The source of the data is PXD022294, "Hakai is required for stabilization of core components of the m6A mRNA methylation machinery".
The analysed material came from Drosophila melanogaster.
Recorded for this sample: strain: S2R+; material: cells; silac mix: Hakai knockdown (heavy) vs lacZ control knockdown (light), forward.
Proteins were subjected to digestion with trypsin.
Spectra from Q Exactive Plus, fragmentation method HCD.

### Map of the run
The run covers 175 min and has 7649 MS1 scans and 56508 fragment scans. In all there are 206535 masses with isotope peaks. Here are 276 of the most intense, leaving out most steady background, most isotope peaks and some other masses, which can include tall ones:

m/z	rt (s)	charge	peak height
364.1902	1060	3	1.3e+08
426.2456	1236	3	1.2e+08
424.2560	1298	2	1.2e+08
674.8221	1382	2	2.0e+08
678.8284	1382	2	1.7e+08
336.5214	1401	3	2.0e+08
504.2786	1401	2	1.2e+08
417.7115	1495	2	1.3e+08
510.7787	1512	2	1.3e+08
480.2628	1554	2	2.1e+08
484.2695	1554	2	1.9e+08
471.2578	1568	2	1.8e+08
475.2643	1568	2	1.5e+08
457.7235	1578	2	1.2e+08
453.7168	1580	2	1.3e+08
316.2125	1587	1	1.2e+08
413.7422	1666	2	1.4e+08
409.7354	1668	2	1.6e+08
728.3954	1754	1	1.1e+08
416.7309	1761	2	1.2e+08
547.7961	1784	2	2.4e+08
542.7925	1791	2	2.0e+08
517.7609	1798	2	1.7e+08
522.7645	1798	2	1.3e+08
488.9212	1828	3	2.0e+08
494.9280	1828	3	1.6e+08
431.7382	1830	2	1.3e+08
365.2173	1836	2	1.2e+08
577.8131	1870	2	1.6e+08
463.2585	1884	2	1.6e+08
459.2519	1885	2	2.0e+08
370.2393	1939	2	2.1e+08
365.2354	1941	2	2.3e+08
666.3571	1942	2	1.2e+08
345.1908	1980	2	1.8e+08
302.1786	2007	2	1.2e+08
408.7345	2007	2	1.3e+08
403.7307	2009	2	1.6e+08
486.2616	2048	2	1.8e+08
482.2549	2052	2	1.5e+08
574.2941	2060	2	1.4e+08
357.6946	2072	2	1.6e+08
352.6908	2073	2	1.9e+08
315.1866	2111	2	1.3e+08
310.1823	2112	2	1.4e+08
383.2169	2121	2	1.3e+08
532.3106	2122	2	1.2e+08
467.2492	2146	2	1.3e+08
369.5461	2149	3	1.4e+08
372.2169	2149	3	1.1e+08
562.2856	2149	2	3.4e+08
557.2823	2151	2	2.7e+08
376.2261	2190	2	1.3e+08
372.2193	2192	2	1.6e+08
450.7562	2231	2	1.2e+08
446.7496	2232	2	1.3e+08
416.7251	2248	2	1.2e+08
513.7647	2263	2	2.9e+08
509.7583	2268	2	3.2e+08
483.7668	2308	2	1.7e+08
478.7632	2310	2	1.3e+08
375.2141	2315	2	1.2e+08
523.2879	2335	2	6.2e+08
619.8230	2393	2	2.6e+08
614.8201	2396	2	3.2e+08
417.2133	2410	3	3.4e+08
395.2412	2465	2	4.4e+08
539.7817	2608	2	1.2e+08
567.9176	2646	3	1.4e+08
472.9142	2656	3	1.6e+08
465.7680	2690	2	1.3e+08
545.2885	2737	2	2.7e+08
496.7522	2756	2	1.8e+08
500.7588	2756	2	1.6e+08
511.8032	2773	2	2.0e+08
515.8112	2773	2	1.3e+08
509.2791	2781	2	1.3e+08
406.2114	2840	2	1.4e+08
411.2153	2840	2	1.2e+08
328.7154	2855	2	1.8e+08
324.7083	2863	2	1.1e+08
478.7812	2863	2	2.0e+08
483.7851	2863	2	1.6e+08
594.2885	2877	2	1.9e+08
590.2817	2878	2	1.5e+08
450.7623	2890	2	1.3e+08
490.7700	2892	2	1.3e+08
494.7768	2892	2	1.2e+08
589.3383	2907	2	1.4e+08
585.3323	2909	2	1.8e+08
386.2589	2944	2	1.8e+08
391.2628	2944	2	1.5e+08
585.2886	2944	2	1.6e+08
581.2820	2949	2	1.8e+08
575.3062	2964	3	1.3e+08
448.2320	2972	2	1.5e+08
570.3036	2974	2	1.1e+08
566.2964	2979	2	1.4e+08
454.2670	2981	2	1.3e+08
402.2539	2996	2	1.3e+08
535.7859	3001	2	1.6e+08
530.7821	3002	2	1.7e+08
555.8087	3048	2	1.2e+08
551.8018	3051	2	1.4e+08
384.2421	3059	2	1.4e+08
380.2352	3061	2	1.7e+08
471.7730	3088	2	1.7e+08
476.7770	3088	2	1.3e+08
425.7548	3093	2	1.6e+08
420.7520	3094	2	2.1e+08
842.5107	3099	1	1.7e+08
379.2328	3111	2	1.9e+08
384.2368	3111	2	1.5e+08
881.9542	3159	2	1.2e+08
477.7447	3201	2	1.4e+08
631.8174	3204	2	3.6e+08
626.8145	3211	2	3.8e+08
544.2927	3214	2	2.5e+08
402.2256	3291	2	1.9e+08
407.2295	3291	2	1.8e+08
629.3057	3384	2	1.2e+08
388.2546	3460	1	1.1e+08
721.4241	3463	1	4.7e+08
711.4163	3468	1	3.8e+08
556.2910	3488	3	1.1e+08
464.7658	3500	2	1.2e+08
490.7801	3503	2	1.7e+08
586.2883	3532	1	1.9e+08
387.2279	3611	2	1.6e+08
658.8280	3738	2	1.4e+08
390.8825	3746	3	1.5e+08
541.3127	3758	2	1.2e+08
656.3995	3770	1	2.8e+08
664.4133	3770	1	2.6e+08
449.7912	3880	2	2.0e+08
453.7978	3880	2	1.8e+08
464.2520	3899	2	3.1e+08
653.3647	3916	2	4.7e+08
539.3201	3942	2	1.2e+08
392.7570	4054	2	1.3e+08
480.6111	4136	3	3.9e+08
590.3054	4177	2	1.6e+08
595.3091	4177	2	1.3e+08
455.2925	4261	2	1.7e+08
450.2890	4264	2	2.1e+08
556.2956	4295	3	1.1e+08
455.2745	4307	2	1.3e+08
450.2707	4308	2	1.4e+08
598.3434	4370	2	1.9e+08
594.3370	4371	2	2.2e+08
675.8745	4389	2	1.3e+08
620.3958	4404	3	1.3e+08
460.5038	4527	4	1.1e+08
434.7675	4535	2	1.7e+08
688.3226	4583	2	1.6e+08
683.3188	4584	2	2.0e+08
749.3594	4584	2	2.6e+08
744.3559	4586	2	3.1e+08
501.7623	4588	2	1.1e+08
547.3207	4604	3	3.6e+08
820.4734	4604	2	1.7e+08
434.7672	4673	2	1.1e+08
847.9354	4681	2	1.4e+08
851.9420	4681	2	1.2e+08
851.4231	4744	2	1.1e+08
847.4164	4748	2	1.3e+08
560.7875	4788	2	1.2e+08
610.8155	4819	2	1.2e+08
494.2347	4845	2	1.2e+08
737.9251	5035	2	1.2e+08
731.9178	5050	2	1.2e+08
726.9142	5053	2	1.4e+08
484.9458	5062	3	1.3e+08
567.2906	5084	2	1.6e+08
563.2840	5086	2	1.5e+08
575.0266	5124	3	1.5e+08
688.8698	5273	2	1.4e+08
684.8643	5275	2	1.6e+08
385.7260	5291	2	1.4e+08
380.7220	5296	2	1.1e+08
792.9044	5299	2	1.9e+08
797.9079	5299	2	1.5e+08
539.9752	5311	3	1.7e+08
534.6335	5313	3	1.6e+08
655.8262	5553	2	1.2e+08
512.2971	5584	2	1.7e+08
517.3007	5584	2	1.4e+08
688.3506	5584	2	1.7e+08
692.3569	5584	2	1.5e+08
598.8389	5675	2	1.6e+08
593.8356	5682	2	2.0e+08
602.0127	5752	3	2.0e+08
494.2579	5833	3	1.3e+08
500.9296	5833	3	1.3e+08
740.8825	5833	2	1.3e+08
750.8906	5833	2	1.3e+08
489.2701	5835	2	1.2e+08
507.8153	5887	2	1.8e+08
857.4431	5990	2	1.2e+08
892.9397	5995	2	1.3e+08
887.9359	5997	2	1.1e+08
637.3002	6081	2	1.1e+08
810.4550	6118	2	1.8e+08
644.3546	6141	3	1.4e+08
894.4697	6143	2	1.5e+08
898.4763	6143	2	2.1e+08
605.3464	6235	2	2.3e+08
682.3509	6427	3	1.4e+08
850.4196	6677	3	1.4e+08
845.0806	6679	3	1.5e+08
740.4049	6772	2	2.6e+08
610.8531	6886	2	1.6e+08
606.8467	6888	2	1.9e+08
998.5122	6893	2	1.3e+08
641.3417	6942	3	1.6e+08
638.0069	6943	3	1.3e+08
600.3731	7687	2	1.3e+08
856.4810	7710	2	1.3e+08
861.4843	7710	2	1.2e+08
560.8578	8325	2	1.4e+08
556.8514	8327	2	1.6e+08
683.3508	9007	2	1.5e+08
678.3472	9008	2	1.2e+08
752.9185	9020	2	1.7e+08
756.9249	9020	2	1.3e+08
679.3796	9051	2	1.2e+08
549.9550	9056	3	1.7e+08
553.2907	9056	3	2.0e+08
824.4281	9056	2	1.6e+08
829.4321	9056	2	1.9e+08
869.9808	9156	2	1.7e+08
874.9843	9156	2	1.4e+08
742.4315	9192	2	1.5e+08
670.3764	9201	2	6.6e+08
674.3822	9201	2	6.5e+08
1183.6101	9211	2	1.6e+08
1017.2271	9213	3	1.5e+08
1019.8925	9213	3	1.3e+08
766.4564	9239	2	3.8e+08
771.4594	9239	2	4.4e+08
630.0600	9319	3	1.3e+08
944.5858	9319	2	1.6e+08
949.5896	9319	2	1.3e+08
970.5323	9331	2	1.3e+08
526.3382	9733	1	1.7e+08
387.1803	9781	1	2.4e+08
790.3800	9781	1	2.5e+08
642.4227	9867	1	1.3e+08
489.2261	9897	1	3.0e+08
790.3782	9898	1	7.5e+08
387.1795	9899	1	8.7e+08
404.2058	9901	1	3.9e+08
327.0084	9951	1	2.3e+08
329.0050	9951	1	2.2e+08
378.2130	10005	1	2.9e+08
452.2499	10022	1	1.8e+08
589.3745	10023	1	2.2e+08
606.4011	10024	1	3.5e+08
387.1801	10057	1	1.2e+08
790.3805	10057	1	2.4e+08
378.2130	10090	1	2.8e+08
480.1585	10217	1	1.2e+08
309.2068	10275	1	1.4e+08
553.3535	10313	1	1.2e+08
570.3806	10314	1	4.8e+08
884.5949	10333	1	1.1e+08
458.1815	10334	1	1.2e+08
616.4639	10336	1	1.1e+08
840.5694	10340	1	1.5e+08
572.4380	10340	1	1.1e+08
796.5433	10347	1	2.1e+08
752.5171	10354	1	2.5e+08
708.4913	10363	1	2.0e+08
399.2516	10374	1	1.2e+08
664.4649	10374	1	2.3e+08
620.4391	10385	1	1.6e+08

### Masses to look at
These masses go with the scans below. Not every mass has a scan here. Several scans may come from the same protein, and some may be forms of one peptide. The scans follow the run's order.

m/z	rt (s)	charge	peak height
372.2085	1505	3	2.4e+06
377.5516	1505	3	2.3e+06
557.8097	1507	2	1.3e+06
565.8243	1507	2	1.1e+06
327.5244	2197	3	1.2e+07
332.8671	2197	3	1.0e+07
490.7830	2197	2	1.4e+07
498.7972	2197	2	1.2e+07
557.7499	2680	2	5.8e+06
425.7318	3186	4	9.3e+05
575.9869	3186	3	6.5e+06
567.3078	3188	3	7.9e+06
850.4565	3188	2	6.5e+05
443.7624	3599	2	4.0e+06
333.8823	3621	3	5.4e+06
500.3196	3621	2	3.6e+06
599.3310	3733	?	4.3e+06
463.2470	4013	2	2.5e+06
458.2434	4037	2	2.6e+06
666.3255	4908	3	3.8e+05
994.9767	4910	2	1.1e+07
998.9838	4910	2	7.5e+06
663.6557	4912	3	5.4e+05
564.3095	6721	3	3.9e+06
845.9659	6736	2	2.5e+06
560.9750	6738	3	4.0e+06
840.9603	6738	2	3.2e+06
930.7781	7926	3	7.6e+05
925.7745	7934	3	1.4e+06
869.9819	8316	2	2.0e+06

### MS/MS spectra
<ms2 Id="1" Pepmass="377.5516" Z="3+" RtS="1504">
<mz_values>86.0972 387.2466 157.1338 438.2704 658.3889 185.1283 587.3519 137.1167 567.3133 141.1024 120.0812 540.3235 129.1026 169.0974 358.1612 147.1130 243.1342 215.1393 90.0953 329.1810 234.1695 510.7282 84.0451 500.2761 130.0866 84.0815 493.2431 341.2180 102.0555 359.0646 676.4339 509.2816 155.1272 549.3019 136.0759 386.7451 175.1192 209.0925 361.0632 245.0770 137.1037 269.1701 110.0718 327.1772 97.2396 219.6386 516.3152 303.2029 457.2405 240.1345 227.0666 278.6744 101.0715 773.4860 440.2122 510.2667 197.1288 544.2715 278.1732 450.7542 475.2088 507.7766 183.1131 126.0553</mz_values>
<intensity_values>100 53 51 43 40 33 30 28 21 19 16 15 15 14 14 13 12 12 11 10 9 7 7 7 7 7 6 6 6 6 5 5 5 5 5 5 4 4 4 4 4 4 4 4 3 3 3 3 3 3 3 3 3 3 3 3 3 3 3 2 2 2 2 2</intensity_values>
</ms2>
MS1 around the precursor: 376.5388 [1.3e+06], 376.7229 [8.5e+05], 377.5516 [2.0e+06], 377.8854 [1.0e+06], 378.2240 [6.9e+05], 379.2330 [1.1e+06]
Suggested sequence: IEDPK[+8.0142]TGLNK[+8.0142] - 0.99
What each peak is: y(1) at 155.13, y(2) at 269.17, y(5) at 540.32, y(6) at 676.43, y(7) at 773.49, y(7)++ at 387.25, y(9)++ at 509.28, b(2) at 243.13, b(3) at 358.16, y(1)-H2O at 137.12, y(9)-H2O++ at 500.28, a(2) at 215.14, immonium E-H2O at 84.05, immonium L/I at 86.10, immonium E at 102.06

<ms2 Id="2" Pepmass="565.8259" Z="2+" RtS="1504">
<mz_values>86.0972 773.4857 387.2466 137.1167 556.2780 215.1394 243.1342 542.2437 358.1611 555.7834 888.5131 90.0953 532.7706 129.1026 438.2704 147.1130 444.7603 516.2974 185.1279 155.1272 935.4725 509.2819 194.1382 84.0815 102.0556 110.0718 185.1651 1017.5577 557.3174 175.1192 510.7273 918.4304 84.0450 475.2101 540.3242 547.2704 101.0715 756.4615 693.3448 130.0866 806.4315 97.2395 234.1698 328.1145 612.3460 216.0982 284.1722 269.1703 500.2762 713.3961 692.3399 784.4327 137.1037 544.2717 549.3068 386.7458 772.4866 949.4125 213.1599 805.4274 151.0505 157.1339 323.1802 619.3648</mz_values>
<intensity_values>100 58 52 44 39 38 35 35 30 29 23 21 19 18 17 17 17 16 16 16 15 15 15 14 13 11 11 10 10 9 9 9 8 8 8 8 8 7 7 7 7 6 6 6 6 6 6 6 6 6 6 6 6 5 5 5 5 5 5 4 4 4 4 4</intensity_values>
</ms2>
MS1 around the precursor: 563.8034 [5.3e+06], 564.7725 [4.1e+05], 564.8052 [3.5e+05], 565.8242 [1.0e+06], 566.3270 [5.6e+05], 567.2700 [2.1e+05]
Same neutral mass as scan 1, at another charge and at about the same time. Shared peaks include scan 1's b(2), b(3), y(1), y(2), y(5), y(7), y(7)++ and y(9)++.
Suggested sequence: IEDPK[+8.0142]TGLNK[+8.0142] - 0.99
What each peak is: y(1) at 155.13, y(2) at 269.17, y(5) at 540.32, y(7) at 773.49, y(7)++ at 387.25, y(8) at 888.51, y(8)++ at 444.76, y(9) at 1017.56, y(9)++ at 509.28, b(2) at 243.13, b(3) at 358.16, y(1)-H2O at 137.12, y(7)-NH3 at 756.46, y(9)-H2O++ at 500.28, a(2) at 215.14, int(PK[+8.0142]) at 234.17, int(PK[+8.0142]TGLN) at 619.36, immonium E-H2O at 84.05, immonium L/I at 86.10, immonium E at 102.06

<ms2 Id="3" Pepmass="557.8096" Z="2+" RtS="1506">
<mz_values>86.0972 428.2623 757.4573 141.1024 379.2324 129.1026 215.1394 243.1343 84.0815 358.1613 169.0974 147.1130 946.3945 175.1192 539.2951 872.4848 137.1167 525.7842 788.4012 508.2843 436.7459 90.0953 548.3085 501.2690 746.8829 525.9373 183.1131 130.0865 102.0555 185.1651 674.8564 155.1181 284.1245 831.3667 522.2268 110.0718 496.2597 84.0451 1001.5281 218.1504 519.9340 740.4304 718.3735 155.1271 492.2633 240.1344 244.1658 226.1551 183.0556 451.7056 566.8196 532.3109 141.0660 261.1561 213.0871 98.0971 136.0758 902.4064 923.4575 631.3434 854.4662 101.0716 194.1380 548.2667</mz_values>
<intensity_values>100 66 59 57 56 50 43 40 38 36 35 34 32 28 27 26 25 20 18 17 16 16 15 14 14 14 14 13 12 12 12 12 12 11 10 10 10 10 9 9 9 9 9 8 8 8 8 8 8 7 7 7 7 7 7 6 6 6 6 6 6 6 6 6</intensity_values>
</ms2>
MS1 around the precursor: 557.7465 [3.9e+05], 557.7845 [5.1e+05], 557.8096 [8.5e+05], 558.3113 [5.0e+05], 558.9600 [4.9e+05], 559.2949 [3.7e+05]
Compared with scan 1, this peptide measures about 16.03 Da lighter. Shared peaks include scan 1's b(2) and b(3). Moved by the same mass, divided by the ion's charge: scan 1's y(7) to 757.46, y(7)++ to 379.23, y(9)++ to 501.27.
Suggested sequence: IEDPKTGLNK - 0.99
What each peak is: y(1) at 147.11, y(2) at 261.16, y(5) at 532.31, y(7) at 757.46, y(7)++ at 379.23, y(8) at 872.48, y(8)++ at 436.75, y(9) at 1001.53, y(9)++ at 501.27, b(2) at 243.13, b(3) at 358.16, b(8) at 854.47, y(1)-H2O at 129.10, y(1)-NH3 at 130.09, y(7)-NH3 at 740.43, y(9)-H2O++ at 492.26, a(2) at 215.14, immonium E-H2O at 84.05, immonium K-NH3 at 84.08, immonium L/I at 86.10, immonium E at 102.06

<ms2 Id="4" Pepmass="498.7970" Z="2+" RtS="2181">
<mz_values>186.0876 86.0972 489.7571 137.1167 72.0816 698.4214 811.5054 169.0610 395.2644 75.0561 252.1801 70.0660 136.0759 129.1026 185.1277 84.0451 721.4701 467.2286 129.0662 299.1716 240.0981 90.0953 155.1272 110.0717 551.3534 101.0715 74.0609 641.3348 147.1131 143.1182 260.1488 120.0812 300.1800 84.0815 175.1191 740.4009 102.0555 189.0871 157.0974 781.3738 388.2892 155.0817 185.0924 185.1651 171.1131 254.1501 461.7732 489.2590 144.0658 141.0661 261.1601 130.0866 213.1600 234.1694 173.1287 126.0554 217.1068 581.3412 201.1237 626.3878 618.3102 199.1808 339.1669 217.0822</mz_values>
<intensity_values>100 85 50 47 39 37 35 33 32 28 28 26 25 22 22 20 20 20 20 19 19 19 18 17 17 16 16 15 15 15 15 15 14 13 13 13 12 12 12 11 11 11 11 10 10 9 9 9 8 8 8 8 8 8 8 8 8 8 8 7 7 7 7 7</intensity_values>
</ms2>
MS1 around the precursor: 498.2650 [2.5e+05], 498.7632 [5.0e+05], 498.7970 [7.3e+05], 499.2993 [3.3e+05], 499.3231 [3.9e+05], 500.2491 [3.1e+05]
Suggested sequence: GQLFYK[+8.0142]PK[+8.0142] - 0.99
What each peak is: y(1) at 155.13, y(2) at 252.18, y(3) at 388.29, y(4) at 551.35, y(5) at 698.42, y(6) at 811.51, b(2) at 186.09, b(3) at 299.17, y(1)-H2O at 137.12, y(2)-H2O at 234.17, y(7)-NH3++ at 461.77, b(2)-NH3 at 169.06, immonium P at 70.07, immonium Q-NH3 at 84.05, immonium L/I at 86.10, immonium Q at 101.07, immonium F at 120.08, immonium Y at 136.08

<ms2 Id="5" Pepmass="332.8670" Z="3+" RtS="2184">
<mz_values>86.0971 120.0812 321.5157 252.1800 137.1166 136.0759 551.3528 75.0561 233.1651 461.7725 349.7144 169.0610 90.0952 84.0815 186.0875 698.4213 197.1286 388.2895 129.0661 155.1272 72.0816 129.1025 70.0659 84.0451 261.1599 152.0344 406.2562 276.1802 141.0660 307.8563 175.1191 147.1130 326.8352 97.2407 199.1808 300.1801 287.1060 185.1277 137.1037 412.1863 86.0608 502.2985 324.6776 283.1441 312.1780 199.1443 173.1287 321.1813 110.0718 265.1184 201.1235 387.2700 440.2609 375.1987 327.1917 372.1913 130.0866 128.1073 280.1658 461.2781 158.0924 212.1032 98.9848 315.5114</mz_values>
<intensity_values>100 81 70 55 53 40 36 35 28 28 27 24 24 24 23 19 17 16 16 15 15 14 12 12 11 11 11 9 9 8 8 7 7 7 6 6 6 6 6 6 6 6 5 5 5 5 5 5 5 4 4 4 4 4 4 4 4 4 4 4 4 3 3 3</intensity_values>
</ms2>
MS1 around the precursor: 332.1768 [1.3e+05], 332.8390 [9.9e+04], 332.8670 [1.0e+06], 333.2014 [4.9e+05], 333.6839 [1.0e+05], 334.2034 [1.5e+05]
The same neutral mass as scan 4, at another charge and at about the same time. Shared peaks include that scan's b(2), y(1), y(2), y(3), y(4) and y(5).
Suggested sequence: GQLFYK[+8.0142]PK[+8.0142] - 0.99
What each peak is: y(1) at 155.13, y(2) at 252.18, y(3) at 388.29, y(4) at 551.35, y(4)++ at 276.18, y(5) at 698.42, y(5)++ at 349.71, y(6)++ at 406.26, b(2) at 186.09, y(1)-H2O at 137.12, y(7)-NH3++ at 461.77, b(2)-NH3 at 169.06, a(2) at 158.09, precursor-NH3+++ at 327.19, int(LF-CO) at 233.17, int(LF) at 261.16, int(YK[+8.0142]) at 300.18, immonium P at 70.07, immonium Q-NH3 at 84.05, immonium L/I at 86.10, immonium F at 120.08, immonium Y at 136.08

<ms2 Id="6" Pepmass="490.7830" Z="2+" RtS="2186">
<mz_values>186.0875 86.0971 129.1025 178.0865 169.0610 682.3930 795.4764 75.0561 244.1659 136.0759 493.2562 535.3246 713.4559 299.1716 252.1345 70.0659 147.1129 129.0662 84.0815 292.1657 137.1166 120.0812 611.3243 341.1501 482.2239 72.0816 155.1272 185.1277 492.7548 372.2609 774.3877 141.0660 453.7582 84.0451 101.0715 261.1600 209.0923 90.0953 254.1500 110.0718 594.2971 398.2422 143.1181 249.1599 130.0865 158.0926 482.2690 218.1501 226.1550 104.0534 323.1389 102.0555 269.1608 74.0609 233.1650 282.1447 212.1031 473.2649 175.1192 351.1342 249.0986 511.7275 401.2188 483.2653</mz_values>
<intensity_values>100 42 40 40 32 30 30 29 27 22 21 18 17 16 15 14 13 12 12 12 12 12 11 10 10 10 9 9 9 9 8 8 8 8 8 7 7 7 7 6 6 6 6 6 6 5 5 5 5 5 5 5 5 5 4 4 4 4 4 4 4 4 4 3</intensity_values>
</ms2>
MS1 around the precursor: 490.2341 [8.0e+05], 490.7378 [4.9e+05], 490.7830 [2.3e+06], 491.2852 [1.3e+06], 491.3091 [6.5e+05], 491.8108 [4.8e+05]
Relative to scan 5, the neutral mass is about 16.03 Da lighter. Shared peaks include that scan's b(2). Shifted by that mass, divided by the ion's charge: scan 5's y(3) to 372.26, y(4) to 535.32, y(5) to 682.39, y(6)++ to 398.24.
Suggested sequence: GQLFYKPK - 0.99
What each peak is: y(1) at 147.11, y(2) at 244.17, y(3) at 372.26, y(4) at 535.32, y(5) at 682.39, y(6) at 795.48, y(6)++ at 398.24, b(2) at 186.09, b(3) at 299.17, y(1)-H2O at 129.10, y(1)-NH3 at 130.09, y(2)-H2O at 226.16, y(7)-NH3++ at 453.76, b(2)-NH3 at 169.06, b(3)-NH3 at 282.14, a(2) at 158.09, precursor-NH3++ at 482.27, int(LF-CO) at 233.17, int(LF) at 261.16, int(YK) at 292.17, immonium P at 70.07, immonium Q-NH3 at 84.05, immonium K-NH3 at 84.08, immonium L/I at 86.10, immonium Q at 101.07, immonium F at 120.08, immonium Y at 136.08

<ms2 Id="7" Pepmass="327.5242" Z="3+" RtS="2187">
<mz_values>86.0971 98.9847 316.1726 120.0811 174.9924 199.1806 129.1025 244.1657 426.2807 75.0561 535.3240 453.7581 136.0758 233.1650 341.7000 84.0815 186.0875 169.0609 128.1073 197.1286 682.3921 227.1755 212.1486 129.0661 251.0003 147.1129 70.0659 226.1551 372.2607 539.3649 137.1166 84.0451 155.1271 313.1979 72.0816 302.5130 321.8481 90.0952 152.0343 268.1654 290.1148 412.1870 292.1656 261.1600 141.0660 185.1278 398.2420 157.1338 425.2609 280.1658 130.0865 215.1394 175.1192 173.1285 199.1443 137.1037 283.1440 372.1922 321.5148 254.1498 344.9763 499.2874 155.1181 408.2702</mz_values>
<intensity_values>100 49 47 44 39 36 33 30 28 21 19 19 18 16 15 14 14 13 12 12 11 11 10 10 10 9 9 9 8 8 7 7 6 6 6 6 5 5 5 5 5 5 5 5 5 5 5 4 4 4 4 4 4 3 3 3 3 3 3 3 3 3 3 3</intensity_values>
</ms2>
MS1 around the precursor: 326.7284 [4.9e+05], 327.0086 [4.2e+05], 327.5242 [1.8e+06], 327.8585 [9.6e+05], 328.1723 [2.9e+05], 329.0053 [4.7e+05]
The same neutral mass as scan 6, in a different charge state and at about the same time. The peaks in common include scan 6's b(2), y(1), y(2), y(3), y(4), y(5) and y(6)++.
Suggested sequence: GQLFYKPK - 0.99
What each peak is: y(1) at 147.11, y(2) at 244.17, y(3) at 372.26, y(4) at 535.32, y(4)++ at 268.17, y(5) at 682.39, y(5)++ at 341.70, y(6)++ at 398.24, b(2) at 186.09, y(1)-H2O at 129.10, y(1)-NH3 at 130.09, y(2)-H2O at 226.16, y(7)-NH3++ at 453.76, b(2)-NH3 at 169.06, precursor-NH3+++ at 321.85, int(LF-CO) at 233.17, int(LF) at 261.16, int(YK) at 292.17, immonium P at 70.07, immonium Q-NH3 at 84.05, immonium K-NH3 at 84.08, immonium L/I at 86.10, immonium F at 120.08, immonium Y at 136.08

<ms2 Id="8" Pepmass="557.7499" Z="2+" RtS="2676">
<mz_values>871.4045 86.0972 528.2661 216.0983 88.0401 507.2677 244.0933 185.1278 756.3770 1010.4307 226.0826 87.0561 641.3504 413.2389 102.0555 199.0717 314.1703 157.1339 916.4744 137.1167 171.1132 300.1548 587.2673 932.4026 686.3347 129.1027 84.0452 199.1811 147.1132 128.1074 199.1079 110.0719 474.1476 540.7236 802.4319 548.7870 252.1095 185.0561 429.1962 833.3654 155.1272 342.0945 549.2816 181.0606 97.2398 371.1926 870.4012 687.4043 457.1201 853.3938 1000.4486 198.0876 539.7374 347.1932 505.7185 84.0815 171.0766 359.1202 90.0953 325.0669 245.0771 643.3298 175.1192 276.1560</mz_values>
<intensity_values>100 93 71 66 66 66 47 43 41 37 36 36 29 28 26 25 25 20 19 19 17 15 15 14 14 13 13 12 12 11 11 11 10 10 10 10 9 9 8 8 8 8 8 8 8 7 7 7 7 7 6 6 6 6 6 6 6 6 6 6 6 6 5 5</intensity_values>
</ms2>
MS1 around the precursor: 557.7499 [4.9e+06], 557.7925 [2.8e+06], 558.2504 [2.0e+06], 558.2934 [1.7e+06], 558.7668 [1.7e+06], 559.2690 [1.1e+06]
Suggested sequence: NEDDIDLDR[+10.0083] - 0.99
What each peak is: y(1) at 185.13, y(2) at 300.15, y(3) at 413.24, y(4) at 528.27, y(5) at 641.35, y(6) at 756.38, y(7) at 871.40, y(8) at 1000.45, b(2) at 244.09, b(3) at 359.12, b(4) at 474.15, y(7)-H2O at 853.39, b(2)-H2O at 226.08, b(3)-NH3 at 342.09, b(4)-NH3 at 457.12, a(1) at 87.06, a(2) at 216.10, int(ED) at 245.08, immonium E-H2O at 84.05, immonium L/I at 86.10, immonium D at 88.04, immonium E at 102.06

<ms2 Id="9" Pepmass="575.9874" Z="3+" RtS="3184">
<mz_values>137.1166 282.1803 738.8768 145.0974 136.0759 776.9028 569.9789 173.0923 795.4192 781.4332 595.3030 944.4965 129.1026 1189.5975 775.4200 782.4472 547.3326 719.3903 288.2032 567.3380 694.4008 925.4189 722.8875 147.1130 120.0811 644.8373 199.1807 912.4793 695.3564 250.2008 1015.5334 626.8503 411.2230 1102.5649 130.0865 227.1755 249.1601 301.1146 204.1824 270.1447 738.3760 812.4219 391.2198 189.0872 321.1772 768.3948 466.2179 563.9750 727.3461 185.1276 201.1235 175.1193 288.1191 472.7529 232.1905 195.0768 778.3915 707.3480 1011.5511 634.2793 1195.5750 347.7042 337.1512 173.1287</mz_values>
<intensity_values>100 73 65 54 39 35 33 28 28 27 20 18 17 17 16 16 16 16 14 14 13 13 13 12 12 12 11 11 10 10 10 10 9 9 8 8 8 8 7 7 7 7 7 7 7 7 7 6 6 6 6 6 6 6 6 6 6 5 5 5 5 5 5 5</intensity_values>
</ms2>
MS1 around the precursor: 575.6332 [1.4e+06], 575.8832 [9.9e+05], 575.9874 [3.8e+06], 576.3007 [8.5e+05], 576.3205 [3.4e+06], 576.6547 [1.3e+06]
Suggested sequence: K[+8.0142]LSTVSSAYSFK[+8.0142]EPR[+10.0083] - 0.99
What each peak is: y(1) at 185.13, y(2) at 282.18, y(3) at 411.22, y(4) at 547.33, y(5) at 694.40, y(5)++ at 347.70, y(6) at 781.43, y(6)++ at 391.22, y(7) at 944.50, y(7)++ at 472.75, y(8) at 1015.53, y(9) at 1102.56, y(10) at 1189.60, y(10)++ at 595.30, y(11)++ at 644.84, y(12)++ at 695.36, y(13)++ at 738.88, y(14)++ at 795.42, b(2) at 250.20, b(8) at 782.45, b(13)++ at 722.89, b(2)-H2O at 232.19, precursor-H2O+++ at 569.98, int(LS-CO) at 173.13, int(ST) at 189.09, int(LS) at 201.12, immonium F at 120.08, immonium Y at 136.08

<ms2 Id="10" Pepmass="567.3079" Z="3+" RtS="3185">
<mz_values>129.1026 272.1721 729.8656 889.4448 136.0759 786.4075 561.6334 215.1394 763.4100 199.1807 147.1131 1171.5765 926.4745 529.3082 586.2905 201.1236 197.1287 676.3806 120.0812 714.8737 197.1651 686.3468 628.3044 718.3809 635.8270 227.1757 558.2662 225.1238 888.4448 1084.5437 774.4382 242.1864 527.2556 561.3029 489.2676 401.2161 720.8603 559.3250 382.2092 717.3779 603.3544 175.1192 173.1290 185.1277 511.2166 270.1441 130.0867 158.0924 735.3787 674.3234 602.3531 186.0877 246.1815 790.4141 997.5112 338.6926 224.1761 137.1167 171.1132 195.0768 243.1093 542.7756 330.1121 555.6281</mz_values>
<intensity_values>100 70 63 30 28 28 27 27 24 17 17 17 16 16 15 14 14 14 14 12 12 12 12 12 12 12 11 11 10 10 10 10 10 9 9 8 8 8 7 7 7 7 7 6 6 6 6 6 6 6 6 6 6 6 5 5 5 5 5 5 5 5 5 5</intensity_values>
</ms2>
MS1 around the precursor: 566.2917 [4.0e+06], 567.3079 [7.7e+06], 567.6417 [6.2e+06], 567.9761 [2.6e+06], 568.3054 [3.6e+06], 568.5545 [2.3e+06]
Suggested sequence: KLSTVSSAYSFKEPR - 0.99
What each peak is: y(1) at 175.12, y(2) at 272.17, y(3) at 401.22, y(4) at 529.31, y(5) at 676.38, y(5)++ at 338.69, y(6) at 763.41, y(6)++ at 382.21, y(7) at 926.47, y(8) at 997.51, y(9) at 1084.54, y(9)++ at 542.78, y(10)++ at 586.29, y(11)++ at 635.83, y(12)++ at 686.35, y(13)++ at 729.87, y(14)++ at 786.41, b(2) at 242.19, b(8) at 774.44, b(13)++ at 714.87, y(1)-NH3 at 158.09, y(13)-H2O++ at 720.86, b(2)-H2O at 224.18, precursor-H2O+++ at 561.30, precursor-NH3+++ at 561.63, int(LS-CO) at 173.13, int(LS) at 201.12, immonium F at 120.08, immonium Y at 136.08
Likely also present: ELGNDLDQVK [z=2] - y(1) at 147.11, y(2) at 246.18, y(4) at 489.27, y(5) at 602.35, y(6) at 717.38, y(8) at 888.44

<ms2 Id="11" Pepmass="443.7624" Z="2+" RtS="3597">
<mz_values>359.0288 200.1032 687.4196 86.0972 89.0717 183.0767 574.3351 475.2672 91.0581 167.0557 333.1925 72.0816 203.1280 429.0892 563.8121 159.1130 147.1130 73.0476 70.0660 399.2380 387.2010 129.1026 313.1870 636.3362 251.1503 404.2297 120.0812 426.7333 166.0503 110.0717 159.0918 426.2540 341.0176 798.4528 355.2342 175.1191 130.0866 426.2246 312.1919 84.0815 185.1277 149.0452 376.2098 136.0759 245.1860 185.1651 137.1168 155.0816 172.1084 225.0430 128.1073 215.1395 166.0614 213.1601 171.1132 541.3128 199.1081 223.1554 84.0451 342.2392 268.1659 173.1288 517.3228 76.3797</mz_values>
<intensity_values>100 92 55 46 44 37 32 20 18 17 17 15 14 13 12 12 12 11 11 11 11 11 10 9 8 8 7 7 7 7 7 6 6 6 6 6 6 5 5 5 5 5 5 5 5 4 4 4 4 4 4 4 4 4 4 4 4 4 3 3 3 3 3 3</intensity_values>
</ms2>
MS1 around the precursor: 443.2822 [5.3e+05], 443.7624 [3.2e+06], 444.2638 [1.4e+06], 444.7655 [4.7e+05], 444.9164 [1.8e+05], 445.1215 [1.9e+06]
Suggested sequence: AQIVAAWK - 0.99
What each peak is: y(1) at 147.11, y(2) at 333.19, y(3) at 404.23, y(4) at 475.27, y(5) at 574.34, y(6) at 687.42, b(2) at 200.10, b(3) at 313.19, y(1)-H2O at 129.10, y(1)-NH3 at 130.09, y(3)-NH3 at 387.20, y(7)-NH3 at 798.45, b(2)-NH3 at 183.08, a(2) at 172.11, int(VA) at 171.11, int(IV-CO) at 185.17, int(IV) at 213.16, int(IVAA) at 355.23, immonium V at 72.08, immonium Q-NH3 at 84.05, immonium K-NH3 at 84.08, immonium L/I at 86.10, immonium W at 159.09

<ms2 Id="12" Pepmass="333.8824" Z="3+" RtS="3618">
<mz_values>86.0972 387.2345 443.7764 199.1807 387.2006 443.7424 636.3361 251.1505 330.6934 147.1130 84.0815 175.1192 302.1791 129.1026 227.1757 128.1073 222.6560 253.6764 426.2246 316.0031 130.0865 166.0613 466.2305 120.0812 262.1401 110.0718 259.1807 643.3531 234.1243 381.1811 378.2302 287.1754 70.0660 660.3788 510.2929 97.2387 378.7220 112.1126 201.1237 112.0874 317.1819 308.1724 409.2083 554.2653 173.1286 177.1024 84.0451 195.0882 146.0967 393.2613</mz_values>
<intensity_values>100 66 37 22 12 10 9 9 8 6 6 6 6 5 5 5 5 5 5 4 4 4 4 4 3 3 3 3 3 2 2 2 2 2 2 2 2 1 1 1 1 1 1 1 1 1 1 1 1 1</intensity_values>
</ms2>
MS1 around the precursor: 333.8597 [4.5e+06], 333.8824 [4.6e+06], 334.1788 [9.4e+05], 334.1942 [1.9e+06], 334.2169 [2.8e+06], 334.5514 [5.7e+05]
Suggested sequence: LLLSEIRR - 0.99
What each peak is: y(1) at 175.12, y(3)++ at 222.66, y(4)++ at 287.18, y(5) at 660.38, y(5)++ at 330.69, y(6)++ at 387.23, y(7)++ at 443.78, b(2) at 227.18, y(5)-NH3 at 643.35, y(6)-H2O++ at 378.23, y(6)-NH3++ at 378.72, a(2) at 199.18, int(LS-CO) at 173.13, int(LS) at 201.12, immonium E-H2O at 84.05, immonium L/I at 86.10, immonium R-NH3 at 112.09

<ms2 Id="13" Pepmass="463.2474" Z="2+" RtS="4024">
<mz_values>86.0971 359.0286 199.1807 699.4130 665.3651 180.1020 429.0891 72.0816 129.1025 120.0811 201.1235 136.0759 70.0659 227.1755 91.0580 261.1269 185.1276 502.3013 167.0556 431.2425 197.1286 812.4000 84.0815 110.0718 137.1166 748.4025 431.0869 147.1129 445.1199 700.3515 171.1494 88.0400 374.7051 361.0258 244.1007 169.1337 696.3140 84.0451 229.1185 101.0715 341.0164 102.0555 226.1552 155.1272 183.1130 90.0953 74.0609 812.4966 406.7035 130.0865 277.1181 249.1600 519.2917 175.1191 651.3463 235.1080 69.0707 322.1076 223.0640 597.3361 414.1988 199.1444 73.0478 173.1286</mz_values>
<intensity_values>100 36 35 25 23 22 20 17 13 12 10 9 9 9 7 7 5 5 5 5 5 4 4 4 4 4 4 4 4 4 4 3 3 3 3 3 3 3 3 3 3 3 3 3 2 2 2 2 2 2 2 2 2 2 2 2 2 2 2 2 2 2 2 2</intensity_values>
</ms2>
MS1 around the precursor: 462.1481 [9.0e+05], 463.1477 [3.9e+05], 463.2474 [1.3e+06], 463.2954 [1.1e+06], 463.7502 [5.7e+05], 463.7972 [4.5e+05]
Suggested sequence: IM[+15.9949]YAFVR[+10.0083] - 0.45
What each peak is: y(1) at 185.13, y(4) at 502.30, y(5) at 665.37, y(6) at 812.40, y(6)++ at 406.70, b(2) at 261.13, y(6)-CH4SO at 748.40, y(6)-CH4SO++ at 374.71, b(2)-CH4SO at 197.13, immonium V at 72.08, immonium L/I at 86.10, immonium F at 120.08, immonium Y at 136.08

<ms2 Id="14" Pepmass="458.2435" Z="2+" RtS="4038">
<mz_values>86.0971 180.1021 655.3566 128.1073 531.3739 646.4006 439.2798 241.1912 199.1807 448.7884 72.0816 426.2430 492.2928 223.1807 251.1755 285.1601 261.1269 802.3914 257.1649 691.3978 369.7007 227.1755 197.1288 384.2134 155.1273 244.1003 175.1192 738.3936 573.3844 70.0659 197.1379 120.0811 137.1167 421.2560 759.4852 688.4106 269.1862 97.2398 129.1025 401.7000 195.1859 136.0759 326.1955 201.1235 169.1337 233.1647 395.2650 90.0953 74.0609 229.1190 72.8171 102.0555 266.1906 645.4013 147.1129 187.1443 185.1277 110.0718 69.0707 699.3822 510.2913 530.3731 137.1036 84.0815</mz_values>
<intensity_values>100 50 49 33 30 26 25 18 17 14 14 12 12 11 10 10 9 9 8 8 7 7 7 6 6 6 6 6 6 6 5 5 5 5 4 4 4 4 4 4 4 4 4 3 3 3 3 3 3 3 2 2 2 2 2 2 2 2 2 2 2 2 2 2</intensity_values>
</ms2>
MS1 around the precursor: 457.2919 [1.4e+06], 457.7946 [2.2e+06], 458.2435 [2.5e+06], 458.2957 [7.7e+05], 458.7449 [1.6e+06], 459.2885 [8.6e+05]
Suggested sequence: IM[+15.9949]YAFVR - 0.99
What each peak is: y(1) at 175.12, y(3) at 421.26, y(4) at 492.29, y(5) at 655.36, y(6) at 802.39, y(6)++ at 401.70, b(2) at 261.13, y(6)-CH4SO at 738.39, y(6)-CH4SO++ at 369.70, b(2)-CH4SO at 197.13, precursor-CH4SO++ at 426.24, immonium V at 72.08, immonium L/I at 86.10, immonium F at 120.08, immonium Y at 136.08

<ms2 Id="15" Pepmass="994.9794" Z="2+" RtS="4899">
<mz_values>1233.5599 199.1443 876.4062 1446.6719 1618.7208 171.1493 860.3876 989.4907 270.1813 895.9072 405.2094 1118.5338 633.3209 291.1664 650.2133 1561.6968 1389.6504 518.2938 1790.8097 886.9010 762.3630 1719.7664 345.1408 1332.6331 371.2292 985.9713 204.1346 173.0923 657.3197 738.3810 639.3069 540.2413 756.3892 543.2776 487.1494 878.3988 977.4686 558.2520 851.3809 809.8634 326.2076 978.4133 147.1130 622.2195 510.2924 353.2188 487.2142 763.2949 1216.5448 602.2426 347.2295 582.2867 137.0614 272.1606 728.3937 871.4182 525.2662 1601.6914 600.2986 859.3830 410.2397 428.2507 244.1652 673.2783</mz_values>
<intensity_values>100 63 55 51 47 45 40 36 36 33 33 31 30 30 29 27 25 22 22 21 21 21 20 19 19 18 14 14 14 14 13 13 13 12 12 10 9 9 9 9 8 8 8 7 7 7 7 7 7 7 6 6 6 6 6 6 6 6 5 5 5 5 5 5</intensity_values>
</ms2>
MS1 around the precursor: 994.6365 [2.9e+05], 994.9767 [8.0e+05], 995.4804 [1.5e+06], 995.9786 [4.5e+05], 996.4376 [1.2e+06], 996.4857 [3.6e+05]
Suggested sequence: VVATGDGGVDELNEDLNSGK - 0.99
What each peak is: y(1) at 147.11, y(2) at 204.13, y(3) at 291.17, y(4) at 405.21, y(5) at 518.29, y(6) at 633.32, y(7) at 762.36, y(8) at 876.41, y(9) at 989.49, y(10) at 1118.53, y(11) at 1233.56, y(12) at 1332.63, y(13) at 1389.65, y(14) at 1446.67, y(15) at 1561.70, y(16) at 1618.72, y(16)++ at 809.86, y(17) at 1719.77, y(17)++ at 860.39, y(18) at 1790.81, y(18)++ at 895.91, b(2) at 199.14, b(3) at 270.18, b(4) at 371.23, b(5) at 428.25, b(6) at 543.28, b(7) at 600.30, b(8) at 657.32, b(9) at 756.39, b(10) at 871.42, y(8)-NH3 at 859.38, y(11)-NH3 at 1216.54, y(16)-NH3 at 1601.69, y(17)-H2O++ at 851.38, y(18)-H2O++ at 886.90, b(4)-H2O at 353.22, b(5)-H2O at 410.24, b(6)-H2O at 525.27, b(7)-H2O at 582.29, b(8)-H2O at 639.31, b(9)-H2O at 738.38, a(2) at 171.15, a(9) at 728.39, precursor-H2O++ at 985.97, int(AT) at 173.09, int(VAT) at 272.16, int(ATGD) at 345.14

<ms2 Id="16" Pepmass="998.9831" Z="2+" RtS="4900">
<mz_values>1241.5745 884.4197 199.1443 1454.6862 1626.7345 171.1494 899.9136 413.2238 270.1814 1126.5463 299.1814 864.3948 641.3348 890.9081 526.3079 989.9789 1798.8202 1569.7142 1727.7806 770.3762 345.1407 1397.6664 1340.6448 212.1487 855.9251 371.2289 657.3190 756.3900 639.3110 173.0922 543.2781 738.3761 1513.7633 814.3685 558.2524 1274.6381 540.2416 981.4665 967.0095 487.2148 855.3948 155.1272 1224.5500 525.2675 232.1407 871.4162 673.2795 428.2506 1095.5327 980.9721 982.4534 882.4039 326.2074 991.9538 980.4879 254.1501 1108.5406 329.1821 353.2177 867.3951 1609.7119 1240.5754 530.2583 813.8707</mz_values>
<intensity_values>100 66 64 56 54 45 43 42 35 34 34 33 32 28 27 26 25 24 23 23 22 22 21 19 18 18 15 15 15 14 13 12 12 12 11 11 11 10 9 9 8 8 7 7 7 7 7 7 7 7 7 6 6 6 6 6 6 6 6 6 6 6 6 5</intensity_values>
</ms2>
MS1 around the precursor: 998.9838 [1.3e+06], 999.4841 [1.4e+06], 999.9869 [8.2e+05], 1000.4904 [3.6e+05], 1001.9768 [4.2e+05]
Against scan 15, this peptide measures about 8.01 Da heavier. Recurring here: scan 15's b(2), b(3), b(4), b(5), b(6), b(8), b(9) and b(10). Shifted by that mass: scan 15's y(2) to 212.15, y(3) to 299.18, y(4) to 413.22, y(5) to 526.31, y(6) to 641.33.
Suggested sequence: VVATGDGGVDELNEDLNSGK[+8.0142] - 0.99
What each peak is: y(1) at 155.13, y(2) at 212.15, y(3) at 299.18, y(4) at 413.22, y(5) at 526.31, y(6) at 641.33, y(7) at 770.38, y(8) at 884.42, y(10) at 1126.55, y(11) at 1241.57, y(12) at 1340.64, y(13) at 1397.67, y(14) at 1454.69, y(15) at 1569.71, y(16) at 1626.73, y(16)++ at 813.87, y(17) at 1727.78, y(17)++ at 864.39, y(18) at 1798.82, y(18)++ at 899.91, b(2) at 199.14, b(3) at 270.18, b(4) at 371.23, b(5) at 428.25, b(6) at 543.28, b(8) at 657.32, b(9) at 756.39, b(10) at 871.42, y(8)-NH3 at 867.40, y(10)-H2O at 1108.54, y(11)-NH3 at 1224.55, y(16)-NH3 at 1609.71, y(17)-H2O++ at 855.39, y(18)-H2O++ at 890.91, b(4)-H2O at 353.22, b(6)-H2O at 525.27, b(8)-H2O at 639.31, b(9)-H2O at 738.38, b(11)-H2O at 982.45, b(12)-H2O at 1095.53, a(2) at 171.15, precursor-H2O++ at 989.98, int(AT) at 173.09, int(VATG) at 329.18, int(ATGD) at 345.14

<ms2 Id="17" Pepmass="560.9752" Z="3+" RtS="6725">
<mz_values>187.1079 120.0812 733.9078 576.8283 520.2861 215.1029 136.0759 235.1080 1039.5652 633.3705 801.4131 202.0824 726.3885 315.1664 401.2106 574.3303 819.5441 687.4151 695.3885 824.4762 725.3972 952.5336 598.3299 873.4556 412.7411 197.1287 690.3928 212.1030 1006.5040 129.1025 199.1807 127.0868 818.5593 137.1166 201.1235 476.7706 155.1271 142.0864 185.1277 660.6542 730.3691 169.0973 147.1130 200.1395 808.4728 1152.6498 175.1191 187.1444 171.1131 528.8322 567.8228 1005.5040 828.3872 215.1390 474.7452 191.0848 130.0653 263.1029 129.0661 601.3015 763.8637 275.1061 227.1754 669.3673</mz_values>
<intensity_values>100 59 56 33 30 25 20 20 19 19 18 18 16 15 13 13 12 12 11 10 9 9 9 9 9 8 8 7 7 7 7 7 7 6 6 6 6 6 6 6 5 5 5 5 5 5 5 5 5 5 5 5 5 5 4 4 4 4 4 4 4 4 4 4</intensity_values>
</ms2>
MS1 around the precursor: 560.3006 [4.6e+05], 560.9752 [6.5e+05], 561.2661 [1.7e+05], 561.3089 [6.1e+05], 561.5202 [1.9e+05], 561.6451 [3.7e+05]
Suggested sequence: DVSNLLSGAHLTINAR - 0.99
What each peak is: y(1) at 175.12, y(5) at 574.33, y(6) at 687.42, y(7) at 824.48, y(7)++ at 412.74, y(9) at 952.53, y(9)++ at 476.77, y(10) at 1039.57, y(10)++ at 520.29, y(11) at 1152.65, y(11)++ at 576.83, y(12)++ at 633.37, y(13)++ at 690.39, y(14)++ at 733.91, b(2) at 215.10, y(11)-H2O++ at 567.82, y(14)-NH3++ at 725.40, a(2) at 187.11, int(GA) at 129.07, int(LT-CO) at 187.14, int(LT-H2O) at 197.13, int(LL-CO) at 199.18, int(LS) at 201.12, int(SN) at 202.08, int(LT) at 215.14, int(LL) at 227.18, int(SNL) at 315.17

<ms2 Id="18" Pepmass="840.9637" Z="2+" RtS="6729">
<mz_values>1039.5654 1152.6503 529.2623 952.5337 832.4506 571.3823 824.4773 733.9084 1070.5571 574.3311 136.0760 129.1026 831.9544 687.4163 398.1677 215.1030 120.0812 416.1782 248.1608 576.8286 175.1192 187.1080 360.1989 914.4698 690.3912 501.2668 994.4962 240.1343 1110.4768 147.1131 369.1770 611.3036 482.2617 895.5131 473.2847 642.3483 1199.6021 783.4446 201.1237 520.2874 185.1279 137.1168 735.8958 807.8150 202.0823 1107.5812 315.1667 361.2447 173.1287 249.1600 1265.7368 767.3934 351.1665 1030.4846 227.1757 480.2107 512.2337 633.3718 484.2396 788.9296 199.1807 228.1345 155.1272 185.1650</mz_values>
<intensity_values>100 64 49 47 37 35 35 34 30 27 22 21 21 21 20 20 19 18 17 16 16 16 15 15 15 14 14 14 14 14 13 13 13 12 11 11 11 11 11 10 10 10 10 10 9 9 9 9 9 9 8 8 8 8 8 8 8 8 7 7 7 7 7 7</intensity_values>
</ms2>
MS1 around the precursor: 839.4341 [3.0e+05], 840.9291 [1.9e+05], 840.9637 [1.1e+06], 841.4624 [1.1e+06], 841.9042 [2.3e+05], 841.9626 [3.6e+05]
The same neutral mass as scan 17, at another charge and at about the same time. Shared peaks include that scan's y(9), y(10), y(10)++, y(11), y(11)++, y(12)++, y(13)++ and y(14)++.
Suggested sequence: DVSNLLSGAHLTINAR - 0.90
What each peak is: y(1) at 175.12, y(3) at 360.20, y(4) at 473.28, y(5) at 574.33, y(6) at 687.42, y(7) at 824.48, y(8) at 895.51, y(9) at 952.53, y(10) at 1039.57, y(10)++ at 520.29, y(11) at 1152.65, y(11)++ at 576.83, y(12) at 1265.74, y(12)++ at 633.37, y(13)++ at 690.39, y(14)++ at 733.91, y(15)++ at 783.44, b(2) at 215.10, b(4) at 416.18, b(5) at 529.26, b(6) at 642.35, b(10) at 994.50, b(11) at 1107.58, b(4)-H2O at 398.17, b(5)-NH3 at 512.23, a(2) at 187.11, a(5) at 501.27, precursor-H2O++ at 831.95, precursor-NH3++ at 832.45, int(LS-CO) at 173.13, int(LL-CO) at 199.18, int(LS) at 201.12, int(SN) at 202.08, int(LL) at 227.18, int(NL) at 228.13, int(SNL) at 315.17

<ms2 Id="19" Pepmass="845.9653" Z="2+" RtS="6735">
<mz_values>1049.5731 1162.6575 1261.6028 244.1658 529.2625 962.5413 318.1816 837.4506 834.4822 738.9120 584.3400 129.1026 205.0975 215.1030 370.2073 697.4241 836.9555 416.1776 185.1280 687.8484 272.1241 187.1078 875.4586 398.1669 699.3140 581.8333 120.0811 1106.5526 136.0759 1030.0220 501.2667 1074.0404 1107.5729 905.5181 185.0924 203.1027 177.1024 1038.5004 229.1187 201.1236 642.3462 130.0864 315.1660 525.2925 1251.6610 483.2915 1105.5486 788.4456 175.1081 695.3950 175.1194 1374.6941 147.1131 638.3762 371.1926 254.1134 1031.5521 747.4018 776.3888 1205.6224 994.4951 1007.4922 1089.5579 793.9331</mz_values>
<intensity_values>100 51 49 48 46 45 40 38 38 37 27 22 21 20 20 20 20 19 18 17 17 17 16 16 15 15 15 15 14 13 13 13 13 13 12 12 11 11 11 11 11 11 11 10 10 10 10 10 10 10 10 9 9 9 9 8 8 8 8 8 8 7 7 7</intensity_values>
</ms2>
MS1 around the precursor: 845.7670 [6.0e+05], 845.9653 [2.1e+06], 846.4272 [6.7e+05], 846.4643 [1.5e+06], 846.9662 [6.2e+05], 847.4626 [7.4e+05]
Compared with scan 18, this peptide measures about 10.00 Da heavier. The peaks in common include scan 18's b(2), b(4), b(5), b(6), b(10) and b(11). Shifted by that mass: that scan's y(1) to 185.13, y(3) to 370.21, y(4) to 483.29, y(5) to 584.34, y(6) to 697.42.
Suggested sequence: DVSNLLSGAHLTINAR[+10.0083] - 0.99
What each peak is: y(1) at 185.13, y(3) at 370.21, y(4) at 483.29, y(5) at 584.34, y(6) at 697.42, y(7) at 834.48, y(8) at 905.52, y(9) at 962.54, y(10) at 1049.57, y(10)++ at 525.29, y(11) at 1162.66, y(11)++ at 581.83, y(12)++ at 638.38, y(13)++ at 695.40, y(14)++ at 738.91, y(15)++ at 788.45, b(2) at 215.10, b(4) at 416.18, b(5) at 529.26, b(6) at 642.35, b(10) at 994.50, b(11) at 1107.57, b(4)-H2O at 398.17, a(2) at 187.11, a(5) at 501.27, precursor-H2O++ at 836.96, precursor-NH3++ at 837.45, int(LS) at 201.12, int(SNL) at 315.17

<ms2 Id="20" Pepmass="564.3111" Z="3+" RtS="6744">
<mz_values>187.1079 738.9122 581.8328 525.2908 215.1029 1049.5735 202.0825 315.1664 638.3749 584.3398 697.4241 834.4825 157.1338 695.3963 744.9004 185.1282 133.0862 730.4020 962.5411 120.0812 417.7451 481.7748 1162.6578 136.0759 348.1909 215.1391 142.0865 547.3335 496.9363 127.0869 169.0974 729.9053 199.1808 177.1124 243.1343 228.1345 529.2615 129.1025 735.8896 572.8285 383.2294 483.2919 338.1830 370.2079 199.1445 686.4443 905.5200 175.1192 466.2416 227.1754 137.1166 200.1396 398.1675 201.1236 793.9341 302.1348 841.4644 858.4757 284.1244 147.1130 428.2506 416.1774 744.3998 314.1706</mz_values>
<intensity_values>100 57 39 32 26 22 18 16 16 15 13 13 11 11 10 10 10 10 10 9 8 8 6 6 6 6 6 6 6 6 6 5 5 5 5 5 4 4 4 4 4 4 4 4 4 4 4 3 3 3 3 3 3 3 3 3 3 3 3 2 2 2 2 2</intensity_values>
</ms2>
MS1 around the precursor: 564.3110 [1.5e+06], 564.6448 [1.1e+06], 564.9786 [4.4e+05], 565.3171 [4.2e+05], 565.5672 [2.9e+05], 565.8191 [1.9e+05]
The same neutral mass as scan 19, at another charge and at about the same time. Shared peaks include that scan's y(9), y(10), y(10)++, y(11), y(11)++, y(12)++, y(13)++ and y(14)++.
Suggested sequence: DVSNLLSGAHLTINAR[+10.0083] - 0.99
What each peak is: y(1) at 185.13, y(3) at 370.21, y(4) at 483.29, y(5) at 584.34, y(6) at 697.42, y(7) at 834.48, y(7)++ at 417.75, y(8) at 905.52, y(9) at 962.54, y(9)++ at 481.77, y(10) at 1049.57, y(10)++ at 525.29, y(11) at 1162.66, y(11)++ at 581.83, y(12)++ at 638.37, y(13)++ at 695.40, y(14)++ at 738.91, b(2) at 215.10, b(3) at 302.13, b(4) at 416.18, b(5) at 529.26, y(11)-H2O++ at 572.83, y(14)-H2O++ at 729.91, y(14)-NH3++ at 730.40, b(3)-H2O at 284.12, b(4)-H2O at 398.17, b(15)-H2O++ at 744.90, a(2) at 187.11, int(LL-CO) at 199.18, int(NL-CO) at 200.14, int(LS) at 201.12, int(SN) at 202.08, int(LT) at 215.14, int(LL) at 227.18, int(NL) at 228.13, int(SNL) at 315.17, int(SNLL) at 428.25

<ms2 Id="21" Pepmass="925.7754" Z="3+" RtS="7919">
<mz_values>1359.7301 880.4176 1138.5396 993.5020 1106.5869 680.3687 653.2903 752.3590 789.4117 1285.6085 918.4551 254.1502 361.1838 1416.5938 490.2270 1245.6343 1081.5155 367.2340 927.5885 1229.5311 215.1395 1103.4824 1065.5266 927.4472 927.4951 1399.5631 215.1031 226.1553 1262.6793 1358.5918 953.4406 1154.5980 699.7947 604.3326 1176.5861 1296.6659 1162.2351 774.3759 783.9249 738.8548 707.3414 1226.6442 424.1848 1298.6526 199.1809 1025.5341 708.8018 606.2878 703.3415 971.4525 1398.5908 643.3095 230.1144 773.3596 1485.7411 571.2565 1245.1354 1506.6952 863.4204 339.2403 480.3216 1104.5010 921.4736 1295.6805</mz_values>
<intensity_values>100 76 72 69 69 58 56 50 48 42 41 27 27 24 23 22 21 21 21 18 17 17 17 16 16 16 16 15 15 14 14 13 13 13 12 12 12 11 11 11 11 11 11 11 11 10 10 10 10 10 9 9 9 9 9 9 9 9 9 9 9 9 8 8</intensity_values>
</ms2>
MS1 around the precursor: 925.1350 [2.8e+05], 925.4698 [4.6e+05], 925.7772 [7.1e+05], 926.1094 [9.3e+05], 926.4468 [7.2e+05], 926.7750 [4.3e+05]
Suggested sequence: DVLDDKSDTNWSLFGYEGQTNELK with an M+1 precursor - 0.90
What each peak is: y(5) at 604.33, y(7) at 789.41, y(8) at 918.46, y(9) at 1081.52, y(10) at 1138.54, y(11) at 1285.61, y(11)++ at 643.31, y(13) at 1485.74, b(2) at 215.10, b(7) at 773.36, b(10) at 1103.48, b(12)-H2O at 1358.59

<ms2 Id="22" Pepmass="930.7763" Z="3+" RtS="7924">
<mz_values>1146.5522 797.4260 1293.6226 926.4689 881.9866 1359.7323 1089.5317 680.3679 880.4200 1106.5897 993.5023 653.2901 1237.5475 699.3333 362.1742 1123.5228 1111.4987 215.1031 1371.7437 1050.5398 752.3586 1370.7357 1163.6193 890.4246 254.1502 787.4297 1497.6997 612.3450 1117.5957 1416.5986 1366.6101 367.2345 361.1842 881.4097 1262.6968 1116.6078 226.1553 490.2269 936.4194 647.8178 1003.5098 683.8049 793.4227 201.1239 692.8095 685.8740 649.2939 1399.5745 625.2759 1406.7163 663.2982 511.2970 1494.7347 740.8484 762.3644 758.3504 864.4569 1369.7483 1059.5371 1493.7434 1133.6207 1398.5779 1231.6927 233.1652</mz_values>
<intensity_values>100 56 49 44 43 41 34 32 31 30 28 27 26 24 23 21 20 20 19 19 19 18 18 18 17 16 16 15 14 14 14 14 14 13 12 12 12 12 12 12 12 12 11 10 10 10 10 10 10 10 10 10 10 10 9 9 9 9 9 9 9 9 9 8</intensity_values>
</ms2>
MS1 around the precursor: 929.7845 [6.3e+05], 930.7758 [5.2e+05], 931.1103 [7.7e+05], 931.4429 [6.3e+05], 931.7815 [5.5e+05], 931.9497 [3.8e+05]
Suggested sequence: DVLDDK[+8.0142]SDTNWSLFGYEGQTNELK[+8.0142] - 0.90
What each peak is: y(4) at 511.30, y(5) at 612.35, y(7) at 797.43, y(8) at 926.47, y(9) at 1089.53, y(10) at 1146.55, y(11) at 1293.62, y(12) at 1406.72, y(13) at 1493.74, b(2) at 215.10, b(10) at 1111.50, b(11)++ at 649.29, b(12)++ at 692.81, b(13) at 1497.70, b(9)-H2O++ at 490.23, b(12)-H2O at 1366.61, b(12)-H2O++ at 683.80, y(13) isotope at 1494.73

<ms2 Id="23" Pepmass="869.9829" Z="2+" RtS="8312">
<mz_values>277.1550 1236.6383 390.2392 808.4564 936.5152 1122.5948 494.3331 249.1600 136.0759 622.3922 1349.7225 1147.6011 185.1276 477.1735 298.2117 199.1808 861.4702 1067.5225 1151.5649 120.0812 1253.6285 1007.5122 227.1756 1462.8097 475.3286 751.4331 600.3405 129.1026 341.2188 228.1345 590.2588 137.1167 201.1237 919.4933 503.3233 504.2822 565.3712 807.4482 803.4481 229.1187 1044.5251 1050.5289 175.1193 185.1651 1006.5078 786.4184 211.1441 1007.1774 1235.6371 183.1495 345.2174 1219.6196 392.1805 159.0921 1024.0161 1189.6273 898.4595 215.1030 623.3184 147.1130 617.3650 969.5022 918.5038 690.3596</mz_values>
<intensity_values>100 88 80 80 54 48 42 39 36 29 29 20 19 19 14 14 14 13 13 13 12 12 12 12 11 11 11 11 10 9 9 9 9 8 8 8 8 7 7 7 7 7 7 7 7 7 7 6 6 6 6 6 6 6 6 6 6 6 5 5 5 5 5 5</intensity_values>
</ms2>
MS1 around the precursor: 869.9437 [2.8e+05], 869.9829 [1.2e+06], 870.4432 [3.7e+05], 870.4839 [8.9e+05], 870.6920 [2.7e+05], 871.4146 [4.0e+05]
Suggested sequence: YLLINWQGEGAPVLR[+10.0083] - 0.99
What each peak is: y(1) at 185.13, y(2) at 298.21, y(4) at 494.33, y(5) at 565.37, y(6) at 622.39, y(7) at 751.43, y(8) at 808.46, y(9) at 936.52, y(10) at 1122.59, y(11) at 1236.64, y(12) at 1349.72, y(13) at 1462.81, b(2) at 277.16, b(3) at 390.24, b(4) at 503.32, b(5) at 617.37, b(6) at 803.45, y(9)-H2O at 918.50, y(9)-NH3 at 919.49, y(11)-NH3 at 1219.62, b(5)-NH3 at 600.34, b(6)-NH3 at 786.42, a(2) at 249.16, a(4) at 475.33, precursor-NH3++ at 861.47, int(LL-CO) at 199.18, int(LL) at 227.18, int(IN) at 228.13, int(LIN) at 341.22, immonium Y at 136.08, immonium W at 159.09

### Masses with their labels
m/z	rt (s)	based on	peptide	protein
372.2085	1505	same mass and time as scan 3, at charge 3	IEDPKTGLNK	Abp1
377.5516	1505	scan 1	IEDPK[+8.0142]TGLNK[+8.0142]	Abp1
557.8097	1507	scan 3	IEDPKTGLNK	Abp1
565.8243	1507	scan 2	IEDPK[+8.0142]TGLNK[+8.0142]	Abp1
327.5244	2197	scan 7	GQLFYKPK	slgA
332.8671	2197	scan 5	GQLFYK[+8.0142]PK[+8.0142]	slgA
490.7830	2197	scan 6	GQLFYKPK	slgA
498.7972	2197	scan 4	GQLFYK[+8.0142]PK[+8.0142]	slgA
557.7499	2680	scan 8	NEDDIDLDR[+10.0083]	Abp1
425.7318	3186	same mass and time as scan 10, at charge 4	KLSTVSSAYSFKEPR	Abp1
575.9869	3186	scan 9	K[+8.0142]LSTVSSAYSFK[+8.0142]EPR[+10.0083]	Abp1
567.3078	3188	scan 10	KLSTVSSAYSFKEPR	Abp1
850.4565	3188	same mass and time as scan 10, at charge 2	KLSTVSSAYSFKEPR	Abp1
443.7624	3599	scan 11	AQIVAAWK	Abp1
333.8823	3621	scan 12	LLLSEIRR	slgA
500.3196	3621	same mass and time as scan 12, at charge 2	LLLSEIRR	slgA
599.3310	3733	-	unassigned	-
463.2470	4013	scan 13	IM[+15.9949]YAFVR[+10.0083] (only a guess)	Abp1, if the peptide is right
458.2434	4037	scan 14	IM[+15.9949]YAFVR	Abp1
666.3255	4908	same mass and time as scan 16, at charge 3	VVATGDGGVDELNEDLNSGK[+8.0142]	Abp1
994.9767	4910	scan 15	VVATGDGGVDELNEDLNSGK	Abp1
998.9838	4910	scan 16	VVATGDGGVDELNEDLNSGK[+8.0142]	Abp1
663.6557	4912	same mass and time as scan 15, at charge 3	VVATGDGGVDELNEDLNSGK	Abp1
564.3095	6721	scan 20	DVSNLLSGAHLTINAR[+10.0083]	Abp1
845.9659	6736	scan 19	DVSNLLSGAHLTINAR[+10.0083]	Abp1
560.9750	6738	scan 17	DVSNLLSGAHLTINAR	Abp1
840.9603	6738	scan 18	DVSNLLSGAHLTINAR	Abp1
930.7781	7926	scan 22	DVLDDK[+8.0142]SDTNWSLFGYEGQTNELK[+8.0142]	Abp1
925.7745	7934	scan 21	DVLDDKSDTNWSLFGYEGQTNELK with an M+1 precursor	Abp1
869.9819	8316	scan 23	YLLINWQGEGAPVLR[+10.0083]	Abp1

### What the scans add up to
- Scans 1, 2, 3, 8, 9, 10, 11, 14, 15, 16, 17, 18, 19, 20, 21, 22 and 23: 9 peptides of Drebrin-like protein (Abp1, Q9VU84). These scans cover residues 10-93, 103-127 and 131-145 of its 531 residues. Scan 13 may belong here too.
- Scans 4, 5, 6, 7 and 12: 2 peptides of Proline dehydrogenase 1, mitochondrial (slgA, Q04499). These scans cover residues 656-663 and 668-675 of its 681 residues.